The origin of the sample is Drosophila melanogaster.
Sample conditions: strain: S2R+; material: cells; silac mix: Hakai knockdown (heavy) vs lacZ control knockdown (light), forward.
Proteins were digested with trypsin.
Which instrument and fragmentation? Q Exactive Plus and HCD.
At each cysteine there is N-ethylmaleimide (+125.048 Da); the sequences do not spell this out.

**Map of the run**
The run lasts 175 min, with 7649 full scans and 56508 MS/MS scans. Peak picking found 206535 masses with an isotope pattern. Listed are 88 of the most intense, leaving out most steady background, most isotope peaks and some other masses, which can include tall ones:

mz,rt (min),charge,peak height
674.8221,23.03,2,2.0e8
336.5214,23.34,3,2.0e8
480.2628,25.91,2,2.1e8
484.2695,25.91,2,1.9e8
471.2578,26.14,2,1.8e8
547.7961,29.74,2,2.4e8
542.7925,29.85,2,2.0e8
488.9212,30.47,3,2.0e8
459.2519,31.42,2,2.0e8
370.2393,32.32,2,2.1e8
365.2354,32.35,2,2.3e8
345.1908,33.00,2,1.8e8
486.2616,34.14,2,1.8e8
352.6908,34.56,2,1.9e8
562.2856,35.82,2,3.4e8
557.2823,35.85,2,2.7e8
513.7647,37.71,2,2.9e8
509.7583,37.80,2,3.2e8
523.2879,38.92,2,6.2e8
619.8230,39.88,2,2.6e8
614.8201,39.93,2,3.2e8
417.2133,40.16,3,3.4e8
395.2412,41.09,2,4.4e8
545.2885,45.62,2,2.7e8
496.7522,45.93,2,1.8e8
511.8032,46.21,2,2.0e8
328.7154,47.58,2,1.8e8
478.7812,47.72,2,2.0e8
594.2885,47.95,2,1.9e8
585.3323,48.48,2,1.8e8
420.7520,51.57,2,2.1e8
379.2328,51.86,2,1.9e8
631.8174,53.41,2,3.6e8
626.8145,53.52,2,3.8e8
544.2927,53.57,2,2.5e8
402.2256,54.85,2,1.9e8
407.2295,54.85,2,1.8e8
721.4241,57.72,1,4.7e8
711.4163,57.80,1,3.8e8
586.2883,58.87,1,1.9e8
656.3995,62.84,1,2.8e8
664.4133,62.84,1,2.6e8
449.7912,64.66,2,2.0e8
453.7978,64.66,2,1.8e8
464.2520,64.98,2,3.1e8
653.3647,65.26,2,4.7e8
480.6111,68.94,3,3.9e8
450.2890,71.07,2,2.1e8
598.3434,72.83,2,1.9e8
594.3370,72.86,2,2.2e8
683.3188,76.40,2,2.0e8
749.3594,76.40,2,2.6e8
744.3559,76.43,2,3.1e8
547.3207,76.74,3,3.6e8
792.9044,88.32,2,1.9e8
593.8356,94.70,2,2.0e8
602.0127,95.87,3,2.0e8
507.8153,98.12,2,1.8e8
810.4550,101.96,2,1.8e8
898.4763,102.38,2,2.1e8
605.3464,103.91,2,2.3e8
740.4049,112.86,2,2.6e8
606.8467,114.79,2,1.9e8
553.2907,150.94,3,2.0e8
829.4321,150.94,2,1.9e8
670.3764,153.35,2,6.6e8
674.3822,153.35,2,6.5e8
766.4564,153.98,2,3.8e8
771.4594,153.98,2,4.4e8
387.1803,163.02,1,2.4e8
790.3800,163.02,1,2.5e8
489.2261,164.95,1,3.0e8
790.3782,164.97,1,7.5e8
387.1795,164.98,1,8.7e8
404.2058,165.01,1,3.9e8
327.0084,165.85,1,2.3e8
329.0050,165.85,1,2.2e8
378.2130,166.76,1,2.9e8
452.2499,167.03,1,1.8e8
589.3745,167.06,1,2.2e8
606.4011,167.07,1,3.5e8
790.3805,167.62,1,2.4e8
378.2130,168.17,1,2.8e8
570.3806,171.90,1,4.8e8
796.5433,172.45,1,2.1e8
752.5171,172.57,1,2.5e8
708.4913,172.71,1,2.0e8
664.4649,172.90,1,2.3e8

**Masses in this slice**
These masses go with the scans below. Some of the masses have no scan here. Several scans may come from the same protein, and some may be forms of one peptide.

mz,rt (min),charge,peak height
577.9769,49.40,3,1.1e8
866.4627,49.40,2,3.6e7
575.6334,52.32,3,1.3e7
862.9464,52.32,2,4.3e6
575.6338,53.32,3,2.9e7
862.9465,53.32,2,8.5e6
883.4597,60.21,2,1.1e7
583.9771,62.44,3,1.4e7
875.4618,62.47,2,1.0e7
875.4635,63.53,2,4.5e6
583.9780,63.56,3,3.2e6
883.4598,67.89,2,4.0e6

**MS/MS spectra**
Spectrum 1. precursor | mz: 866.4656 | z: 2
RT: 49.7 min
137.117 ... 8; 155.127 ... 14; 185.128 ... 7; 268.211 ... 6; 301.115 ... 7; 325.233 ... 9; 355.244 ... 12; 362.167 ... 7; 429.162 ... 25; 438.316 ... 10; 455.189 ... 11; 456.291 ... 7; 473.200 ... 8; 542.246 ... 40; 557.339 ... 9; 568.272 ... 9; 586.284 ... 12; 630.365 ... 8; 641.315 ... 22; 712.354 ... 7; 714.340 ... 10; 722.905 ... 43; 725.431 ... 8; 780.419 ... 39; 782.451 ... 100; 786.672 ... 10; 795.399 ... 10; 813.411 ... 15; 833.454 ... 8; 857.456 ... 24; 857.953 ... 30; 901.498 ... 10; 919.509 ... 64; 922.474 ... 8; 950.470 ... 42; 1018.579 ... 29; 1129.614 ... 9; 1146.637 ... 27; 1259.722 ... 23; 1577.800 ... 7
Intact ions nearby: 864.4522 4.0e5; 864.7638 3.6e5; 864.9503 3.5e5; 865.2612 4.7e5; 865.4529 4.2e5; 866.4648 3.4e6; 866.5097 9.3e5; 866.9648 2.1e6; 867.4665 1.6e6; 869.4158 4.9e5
Match: TADGQLQVHPQTTSLK(+8)
Match probability: 99%
Source protein: Inositol-3-phosphate synthase (Inos, O97477)
Annotation: 137.117 y1-H2O; 155.127 y1; 268.211 y2; 301.115 internal-DGQ; 355.244 y3; 455.189 b5-H2O; 456.291 y4; 473.200 b5; 557.339 y5; 568.272 b6-H2O; 586.284 b6; 630.365 y11(2+); 714.340 b7; 722.905 y13(2+); 780.419 y14(2+); 782.451 y7; 795.399 b8-H2O; 813.411 b8; 857.456 prec-H2O(2+); 857.953 prec-NH3(2+); 901.498 y8-H2O; 919.509 y8; 922.474 a9; 950.470 b9; 1018.579 y9; 1129.614 y10-NH3; 1146.637 y10; 1259.722 y11; 1577.800 b15

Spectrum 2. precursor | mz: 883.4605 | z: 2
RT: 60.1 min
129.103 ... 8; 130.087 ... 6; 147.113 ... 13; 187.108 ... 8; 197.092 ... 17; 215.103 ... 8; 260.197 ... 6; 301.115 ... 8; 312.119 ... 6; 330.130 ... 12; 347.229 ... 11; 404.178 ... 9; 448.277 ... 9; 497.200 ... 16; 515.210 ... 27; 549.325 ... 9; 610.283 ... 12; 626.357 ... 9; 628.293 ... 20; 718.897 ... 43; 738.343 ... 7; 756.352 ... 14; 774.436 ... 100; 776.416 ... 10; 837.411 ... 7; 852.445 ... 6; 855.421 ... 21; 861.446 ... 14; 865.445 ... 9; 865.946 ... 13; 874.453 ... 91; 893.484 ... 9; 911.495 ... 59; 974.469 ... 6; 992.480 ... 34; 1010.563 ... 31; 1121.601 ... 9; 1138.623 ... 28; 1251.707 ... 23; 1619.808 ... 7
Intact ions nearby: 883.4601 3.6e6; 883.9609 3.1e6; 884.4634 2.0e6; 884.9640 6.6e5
Match: (ac)-TADGQLQVHPQTTSLK
Match probability: 80%
Source protein: Inositol-3-phosphate synthase (Inos, O97477), if the peptide is right
Annotation: 129.103 y1-H2O; 130.087 y1-NH3; 147.113 y1; 187.108 a2; 197.092 b2-H2O; 215.103 b2; 260.197 y2; 301.115 internal-DGQ; 312.119 b3-H2O; 330.130 b3; 347.229 y3; 448.277 y4; 497.200 b5-H2O; 515.210 b5; 549.325 y5; 610.283 b6-H2O; 626.357 y11(2+); 628.293 b6; 718.897 y13(2+); 738.343 b7-H2O; 756.352 b7; 774.436 y7; 776.416 y14(2+); 837.411 b8-H2O; 855.421 b8; 874.453 prec-H2O(2+); 893.484 y8-H2O; 911.495 y8; 974.469 b9-H2O; 992.480 b9; 1010.563 y9; 1121.601 y10-NH3; 1138.623 y10; 1251.707 y11; 1619.808 b15

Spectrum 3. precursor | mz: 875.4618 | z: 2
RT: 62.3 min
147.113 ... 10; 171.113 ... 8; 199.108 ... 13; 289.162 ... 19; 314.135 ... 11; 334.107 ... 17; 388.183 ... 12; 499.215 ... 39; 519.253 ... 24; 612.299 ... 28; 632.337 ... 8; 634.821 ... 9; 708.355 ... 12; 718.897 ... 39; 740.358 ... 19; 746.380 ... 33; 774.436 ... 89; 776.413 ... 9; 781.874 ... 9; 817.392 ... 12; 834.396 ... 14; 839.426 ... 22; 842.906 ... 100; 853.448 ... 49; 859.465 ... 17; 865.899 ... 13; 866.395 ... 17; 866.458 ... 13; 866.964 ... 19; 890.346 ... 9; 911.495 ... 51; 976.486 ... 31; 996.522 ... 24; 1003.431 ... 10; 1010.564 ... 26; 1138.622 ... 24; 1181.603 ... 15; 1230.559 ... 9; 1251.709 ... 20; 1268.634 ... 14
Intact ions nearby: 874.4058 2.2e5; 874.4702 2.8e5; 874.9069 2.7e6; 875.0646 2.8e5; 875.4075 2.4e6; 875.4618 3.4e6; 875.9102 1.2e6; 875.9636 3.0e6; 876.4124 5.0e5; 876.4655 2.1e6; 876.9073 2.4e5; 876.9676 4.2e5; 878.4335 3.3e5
Match: (+26)-TADGQLQVHPQTTSLK
Match probability: 85%
Source protein: Inositol-3-phosphate synthase (Inos, O97477)
Annotation: 147.113 y1; 171.113 a2; 199.108 b2; 314.135 b3; 499.215 b5; 612.299 b6; 718.897 y13(2+); 740.358 b7; 774.436 y7; 776.413 y14(2+); 839.426 b8; 866.458 prec-H2O(2+); 866.964 prec-H2O(2+) M+1; 911.495 y8; 976.486 b9; 1010.564 y9; 1138.622 y10; 1251.709 y11

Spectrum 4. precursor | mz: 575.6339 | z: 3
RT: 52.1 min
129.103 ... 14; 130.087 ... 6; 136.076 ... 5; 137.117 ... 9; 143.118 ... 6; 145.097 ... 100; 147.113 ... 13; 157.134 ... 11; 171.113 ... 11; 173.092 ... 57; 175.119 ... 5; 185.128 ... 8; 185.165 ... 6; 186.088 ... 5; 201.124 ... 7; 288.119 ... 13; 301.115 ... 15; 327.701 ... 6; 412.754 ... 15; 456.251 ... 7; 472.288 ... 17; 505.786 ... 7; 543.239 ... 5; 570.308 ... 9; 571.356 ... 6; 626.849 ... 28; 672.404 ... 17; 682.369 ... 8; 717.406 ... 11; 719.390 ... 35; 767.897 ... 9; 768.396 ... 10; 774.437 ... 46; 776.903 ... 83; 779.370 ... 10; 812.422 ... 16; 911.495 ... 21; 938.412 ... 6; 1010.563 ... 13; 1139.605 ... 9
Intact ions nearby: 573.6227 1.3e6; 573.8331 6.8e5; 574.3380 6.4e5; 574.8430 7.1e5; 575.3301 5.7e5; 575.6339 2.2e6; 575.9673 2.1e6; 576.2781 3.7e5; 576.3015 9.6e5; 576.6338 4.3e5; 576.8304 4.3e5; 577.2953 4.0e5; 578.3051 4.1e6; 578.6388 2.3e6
Compared with scan 1, this peptide measures about 7.04 Da lighter. Moved by the same mass, divided by the ion's charge: that scan's y10 to 1139.605, y11(2+) to 626.849, y13(2+) to 719.390, y14(2+) to 776.903.
Match: TADGQLQ(deam)VHPQTTSLK
Match probability: 99%
Source protein: Inositol-3-phosphate synthase (Inos, O97477)
Annotation: 129.103 y1-H2O; 130.087 y1-NH3; 145.097 a2; 147.113 y1; 173.092 b2; 186.088 internal-GQ; 201.124 internal-SL; 288.119 b3; 301.115 internal-DGQ; 456.251 y8(2+); 505.786 y9(2+); 570.308 y10(2+); 626.849 y11(2+); 682.369 y12-NH3(2+); 719.390 y13(2+); 767.897 y14-H2O(2+); 768.396 y14-NH3(2+); 774.437 y7; 776.903 y14(2+); 812.422 y15(2+); 911.495 y8; 1010.563 y9; 1139.605 y10

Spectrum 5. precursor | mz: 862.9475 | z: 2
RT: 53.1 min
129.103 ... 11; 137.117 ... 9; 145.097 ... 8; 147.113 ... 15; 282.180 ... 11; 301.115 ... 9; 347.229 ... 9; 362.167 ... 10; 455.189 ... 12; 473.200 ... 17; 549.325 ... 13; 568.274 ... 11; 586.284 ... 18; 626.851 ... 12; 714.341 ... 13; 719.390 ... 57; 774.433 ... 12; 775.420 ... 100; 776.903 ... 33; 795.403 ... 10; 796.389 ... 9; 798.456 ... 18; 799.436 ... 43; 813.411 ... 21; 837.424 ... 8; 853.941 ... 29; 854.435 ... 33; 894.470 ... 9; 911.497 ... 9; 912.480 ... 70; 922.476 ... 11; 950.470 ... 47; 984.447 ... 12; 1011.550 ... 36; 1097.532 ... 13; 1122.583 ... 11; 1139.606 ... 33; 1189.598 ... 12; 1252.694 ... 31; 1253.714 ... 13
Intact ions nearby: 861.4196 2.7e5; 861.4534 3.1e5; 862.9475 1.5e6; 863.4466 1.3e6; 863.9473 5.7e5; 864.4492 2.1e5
The same neutral mass as scan 4, in a different charge state. A modification may sit on another residue here, which would move the fragments between the two sites. The peaks in common include that scan's y1, y10, y11(2+), y13(2+) and y14(2+).
Match: TADGQLQVHPQ(deam)TTSLK
Match probability: 95%
Source protein: Inositol-3-phosphate synthase (Inos, O97477)
Annotation: 129.103 y1-H2O; 145.097 a2; 147.113 y1; 301.115 internal-DGQ; 347.229 y3; 455.189 b5-H2O; 473.200 b5; 549.325 y5; 568.274 b6-H2O; 586.284 b6; 626.851 y11(2+); 714.341 b7; 719.390 y13(2+); 775.420 y7; 776.903 y14(2+); 795.403 b8-H2O; 796.389 b8-NH3; 813.411 b8; 853.941 prec-H2O(2+); 854.435 prec-NH3(2+); 894.470 y8-H2O; 912.480 y8; 922.476 a9; 950.470 b9; 1011.550 y9; 1122.583 y10-NH3; 1139.606 y10; 1252.694 y11

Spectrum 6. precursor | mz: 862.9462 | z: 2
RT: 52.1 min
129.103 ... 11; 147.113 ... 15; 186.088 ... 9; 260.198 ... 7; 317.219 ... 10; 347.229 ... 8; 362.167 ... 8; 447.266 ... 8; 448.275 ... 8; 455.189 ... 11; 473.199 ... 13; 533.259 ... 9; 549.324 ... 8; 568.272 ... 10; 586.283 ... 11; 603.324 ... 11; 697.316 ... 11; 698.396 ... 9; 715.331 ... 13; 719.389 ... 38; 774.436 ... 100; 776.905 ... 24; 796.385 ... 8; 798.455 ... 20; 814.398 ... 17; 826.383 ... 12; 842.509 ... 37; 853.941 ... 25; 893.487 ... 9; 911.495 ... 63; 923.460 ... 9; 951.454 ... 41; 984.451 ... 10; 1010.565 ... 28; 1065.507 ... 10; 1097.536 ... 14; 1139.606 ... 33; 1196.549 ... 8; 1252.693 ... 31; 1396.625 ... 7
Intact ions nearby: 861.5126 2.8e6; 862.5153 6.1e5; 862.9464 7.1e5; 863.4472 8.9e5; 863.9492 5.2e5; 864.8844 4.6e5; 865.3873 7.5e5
The same neutral mass as scan 4, in a different charge state and at about the same time. Shared peaks include that scan's y1, y7, y8, y9, y10, y13(2+) and y14(2+).
Match: TADGQLQ(deam)VHPQTTSLK
Match probability: 99%
Source protein: Inositol-3-phosphate synthase (Inos, O97477)
Annotation: 129.103 y1-H2O; 147.113 y1; 186.088 internal-GQ; 260.198 y2; 347.229 y3; 448.275 y4; 455.189 b5-H2O; 473.199 b5; 549.324 y5; 568.272 b6-H2O; 586.283 b6; 697.316 b7-H2O; 715.331 b7; 719.389 y13(2+); 774.436 y7; 776.905 y14(2+); 796.385 b8-H2O; 814.398 b8; 853.941 prec-H2O(2+); 893.487 y8-H2O; 911.495 y8; 923.460 a9; 951.454 b9; 1010.565 y9; 1139.606 y10; 1252.693 y11

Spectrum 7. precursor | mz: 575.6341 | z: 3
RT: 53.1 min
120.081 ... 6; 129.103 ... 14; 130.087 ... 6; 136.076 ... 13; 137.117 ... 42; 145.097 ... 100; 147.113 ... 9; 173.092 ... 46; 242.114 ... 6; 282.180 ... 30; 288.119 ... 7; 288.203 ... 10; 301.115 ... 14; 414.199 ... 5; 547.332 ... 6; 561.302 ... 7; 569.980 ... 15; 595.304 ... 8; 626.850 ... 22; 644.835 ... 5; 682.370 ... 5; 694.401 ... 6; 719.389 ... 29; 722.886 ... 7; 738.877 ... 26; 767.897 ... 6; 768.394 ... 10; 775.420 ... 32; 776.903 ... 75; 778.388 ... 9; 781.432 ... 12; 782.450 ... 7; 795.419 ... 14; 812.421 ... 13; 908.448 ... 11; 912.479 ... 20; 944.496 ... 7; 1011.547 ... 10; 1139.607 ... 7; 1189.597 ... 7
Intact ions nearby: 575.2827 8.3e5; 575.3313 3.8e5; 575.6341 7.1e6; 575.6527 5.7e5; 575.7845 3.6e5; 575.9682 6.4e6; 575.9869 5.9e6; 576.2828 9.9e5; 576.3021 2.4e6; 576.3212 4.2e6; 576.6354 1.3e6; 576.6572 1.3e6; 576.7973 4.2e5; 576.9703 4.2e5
Same neutral mass as scan 5, at another charge and at about the same time. Shared peaks include that scan's y1, y7, y8, y9, y10, y11(2+), y13(2+) and y14(2+).
Match: TADGQLQVHPQ(deam)TTSLK
Match probability: 90%
Source protein: Inositol-3-phosphate synthase (Inos, O97477)
Annotation: 129.103 y1-H2O; 130.087 y1-NH3; 145.097 a2; 147.113 y1; 173.092 b2; 288.119 b3; 301.115 internal-DGQ; 414.199 internal-DGQL; 561.302 y10-H2O(2+); 626.850 y11(2+); 682.370 y12-NH3(2+); 719.389 y13(2+); 767.897 y14-H2O(2+); 768.394 y14-NH3(2+); 775.420 y7; 776.903 y14(2+); 812.421 y15(2+); 912.479 y8; 1011.547 y9; 1139.607 y10

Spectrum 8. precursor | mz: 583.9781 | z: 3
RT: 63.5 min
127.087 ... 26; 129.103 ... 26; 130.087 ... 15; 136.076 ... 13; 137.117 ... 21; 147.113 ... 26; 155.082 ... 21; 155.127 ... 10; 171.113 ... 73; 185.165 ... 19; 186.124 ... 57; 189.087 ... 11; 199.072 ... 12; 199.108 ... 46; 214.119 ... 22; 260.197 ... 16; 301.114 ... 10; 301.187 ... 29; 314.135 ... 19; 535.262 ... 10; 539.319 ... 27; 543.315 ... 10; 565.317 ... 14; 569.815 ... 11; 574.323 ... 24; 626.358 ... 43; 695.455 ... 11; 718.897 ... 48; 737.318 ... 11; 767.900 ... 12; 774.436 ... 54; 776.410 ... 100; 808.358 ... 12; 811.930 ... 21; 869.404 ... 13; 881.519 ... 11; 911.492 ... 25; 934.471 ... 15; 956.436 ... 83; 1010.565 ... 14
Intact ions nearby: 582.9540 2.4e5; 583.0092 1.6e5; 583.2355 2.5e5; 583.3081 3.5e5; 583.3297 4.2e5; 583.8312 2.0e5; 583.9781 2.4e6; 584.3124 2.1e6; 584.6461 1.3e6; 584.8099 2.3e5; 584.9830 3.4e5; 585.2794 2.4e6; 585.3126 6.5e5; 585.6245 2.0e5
Same neutral mass as scan 3, at another charge. The peaks in common include that scan's b2, b3, y1, y7, y8, y9, y13(2+) and y14(2+).
Match: (+26)-TADGQLQVHPQTTSLK
Match probability: 65%
Source protein: Inositol-3-phosphate synthase (Inos, O97477), if the peptide is right
Annotation: 129.103 y1-H2O; 130.087 y1-NH3; 147.113 y1; 171.113 a2; 189.087 internal-TS; 199.108 b2; 260.197 y2; 301.114 internal-DGQ; 314.135 b3; 569.815 y10(2+); 626.358 y11(2+); 718.897 y13(2+); 767.900 y14-NH3(2+); 774.436 y7; 776.410 y14(2+); 811.930 y15(2+); 911.492 y8; 1010.565 y9

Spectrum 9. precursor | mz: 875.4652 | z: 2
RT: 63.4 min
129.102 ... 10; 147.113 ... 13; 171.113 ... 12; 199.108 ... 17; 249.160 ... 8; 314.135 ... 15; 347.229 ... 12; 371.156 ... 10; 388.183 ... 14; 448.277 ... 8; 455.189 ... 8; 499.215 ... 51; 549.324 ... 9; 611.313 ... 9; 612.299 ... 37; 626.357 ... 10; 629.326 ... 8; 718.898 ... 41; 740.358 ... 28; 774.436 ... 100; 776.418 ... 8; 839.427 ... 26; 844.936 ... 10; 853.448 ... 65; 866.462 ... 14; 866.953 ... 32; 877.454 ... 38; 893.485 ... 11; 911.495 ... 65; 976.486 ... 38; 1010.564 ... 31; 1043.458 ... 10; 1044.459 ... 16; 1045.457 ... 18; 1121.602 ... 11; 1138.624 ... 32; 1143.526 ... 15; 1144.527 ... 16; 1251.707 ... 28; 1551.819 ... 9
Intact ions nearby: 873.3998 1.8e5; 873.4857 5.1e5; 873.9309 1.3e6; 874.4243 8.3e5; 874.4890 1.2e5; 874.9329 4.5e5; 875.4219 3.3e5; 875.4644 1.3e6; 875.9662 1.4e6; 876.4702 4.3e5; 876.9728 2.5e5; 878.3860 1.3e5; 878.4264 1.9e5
The same precursor as scan 3. Shared peaks include scan 3's y1, y7, y8, y9, y10, y11, y13(2+) and y14(2+).
Match: (+26)-TADGQLQVHPQTTSLK
Match probability: 90%
Source protein: Inositol-3-phosphate synthase (Inos, O97477)
Annotation: 129.102 y1-H2O; 147.113 y1; 171.113 a2; 199.108 b2; 314.135 b3; 347.229 y3; 371.156 b4; 448.277 y4; 499.215 b5; 549.324 y5; 612.299 b6; 626.357 y11(2+); 718.898 y13(2+); 740.358 b7; 774.436 y7; 776.418 y14(2+); 839.427 b8; 866.462 prec-H2O(2+); 866.953 prec-NH3(2+); 893.485 y8-H2O; 911.495 y8; 976.486 b9; 1010.564 y9; 1121.602 y10-NH3; 1138.624 y10; 1251.707 y11; 1551.819 y14

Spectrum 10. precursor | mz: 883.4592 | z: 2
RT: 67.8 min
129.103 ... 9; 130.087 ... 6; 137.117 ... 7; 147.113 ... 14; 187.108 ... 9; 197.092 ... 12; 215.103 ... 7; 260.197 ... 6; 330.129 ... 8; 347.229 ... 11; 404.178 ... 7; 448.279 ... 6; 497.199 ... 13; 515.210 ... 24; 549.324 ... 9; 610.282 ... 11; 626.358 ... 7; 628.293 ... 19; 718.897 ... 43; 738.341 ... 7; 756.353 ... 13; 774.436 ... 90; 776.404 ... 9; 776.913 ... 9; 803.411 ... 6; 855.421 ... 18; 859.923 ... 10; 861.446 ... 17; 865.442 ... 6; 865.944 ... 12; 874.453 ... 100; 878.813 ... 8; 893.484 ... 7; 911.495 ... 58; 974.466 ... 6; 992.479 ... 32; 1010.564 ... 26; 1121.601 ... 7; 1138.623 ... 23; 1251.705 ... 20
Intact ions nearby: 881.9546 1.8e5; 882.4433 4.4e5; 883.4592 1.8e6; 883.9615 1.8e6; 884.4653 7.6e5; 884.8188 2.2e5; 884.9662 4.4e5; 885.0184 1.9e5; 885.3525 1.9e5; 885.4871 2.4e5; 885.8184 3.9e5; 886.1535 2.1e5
Compared with scan 9, the neutral mass is about 15.99 Da heavier. Shared peaks include scan 9's y7, y8, y9, y10, y11, y11(2+), y13(2+) and y14(2+). Shifted by that mass: that scan's b2 to 215.103, b3 to 330.129, b5 to 515.210, b6 to 628.293, b7 to 756.353.
Match: (ac)-TADGQLQVHPQTTSLK
Match probability: 85%
Source protein: Inositol-3-phosphate synthase (Inos, O97477)
Annotation: 129.103 y1-H2O; 130.087 y1-NH3; 147.113 y1; 187.108 a2; 197.092 b2-H2O; 215.103 b2; 260.197 y2; 330.129 b3; 347.229 y3; 448.279 y4; 497.199 b5-H2O; 515.210 b5; 549.324 y5; 610.282 b6-H2O; 626.358 y11(2+); 628.293 b6; 718.897 y13(2+); 738.341 b7-H2O; 756.353 b7; 774.436 y7; 776.404 y14(2+); 776.913 y14(2+) M+1; 803.411 y15-NH3(2+); 855.421 b8; 874.453 prec-H2O(2+); 893.484 y8-H2O; 911.495 y8; 974.466 b9-H2O; 992.479 b9; 1010.564 y9; 1121.601 y10-NH3; 1138.623 y10; 1251.705 y11

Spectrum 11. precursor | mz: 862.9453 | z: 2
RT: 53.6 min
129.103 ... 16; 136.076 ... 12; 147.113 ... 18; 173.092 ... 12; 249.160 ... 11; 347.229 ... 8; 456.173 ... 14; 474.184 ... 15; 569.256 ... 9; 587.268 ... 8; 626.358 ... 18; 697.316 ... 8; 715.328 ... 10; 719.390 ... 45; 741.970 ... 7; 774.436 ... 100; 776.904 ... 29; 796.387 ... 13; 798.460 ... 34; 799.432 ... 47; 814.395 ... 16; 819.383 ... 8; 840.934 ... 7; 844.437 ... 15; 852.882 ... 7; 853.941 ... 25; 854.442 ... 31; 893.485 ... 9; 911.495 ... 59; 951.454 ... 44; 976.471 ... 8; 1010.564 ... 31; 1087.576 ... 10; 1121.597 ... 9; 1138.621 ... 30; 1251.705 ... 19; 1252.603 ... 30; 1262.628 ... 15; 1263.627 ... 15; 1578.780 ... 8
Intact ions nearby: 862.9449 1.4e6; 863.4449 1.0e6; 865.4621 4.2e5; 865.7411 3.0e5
Same precursor as scan 6. A modification may sit on another residue here, which would move the fragments between the two sites. The peaks in common include that scan's b9, y1, y3, y7, y8, y9, y13(2+) and y14(2+).
Match: TADGQ(deam)LQVHPQTTSLK
Match probability: 98%
Source protein: Inositol-3-phosphate synthase (Inos, O97477)
Annotation: 129.103 y1-H2O; 147.113 y1; 173.092 b2; 347.229 y3; 456.173 b5-H2O; 474.184 b5; 569.256 b6-H2O; 587.268 b6; 626.358 y11(2+); 697.316 b7-H2O; 715.328 b7; 719.390 y13(2+); 774.436 y7; 776.904 y14(2+); 796.387 b8-H2O; 814.395 b8; 853.941 prec-H2O(2+); 854.442 prec-H2O(2+) M+1; 893.485 y8-H2O; 911.495 y8; 951.454 b9; 1010.564 y9; 1121.597 y10-NH3; 1138.621 y10; 1251.705 y11; 1578.780 b15

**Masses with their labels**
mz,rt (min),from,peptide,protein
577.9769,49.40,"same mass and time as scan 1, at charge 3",TADGQLQVHPQTTSLK(+8),Inos
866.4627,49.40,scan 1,TADGQLQVHPQTTSLK(+8),Inos
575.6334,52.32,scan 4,TADGQLQ(deam)VHPQTTSLK,Inos
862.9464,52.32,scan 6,TADGQLQ(deam)VHPQTTSLK,Inos
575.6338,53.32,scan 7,TADGQLQVHPQ(deam)TTSLK,Inos
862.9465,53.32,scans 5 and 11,TADGQ(deam)LQVHPQTTSLK,Inos
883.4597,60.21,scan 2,(ac)-TADGQLQVHPQTTSLK (uncertain),"Inos, if the peptide is right"
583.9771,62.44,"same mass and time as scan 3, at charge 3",(+26)-TADGQLQVHPQTTSLK,Inos
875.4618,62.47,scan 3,(+26)-TADGQLQVHPQTTSLK,Inos
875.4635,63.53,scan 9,(+26)-TADGQLQVHPQTTSLK,Inos
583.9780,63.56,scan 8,(+26)-TADGQLQVHPQTTSLK (uncertain),"Inos, if the peptide is right"
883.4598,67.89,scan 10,(ac)-TADGQLQVHPQTTSLK,Inos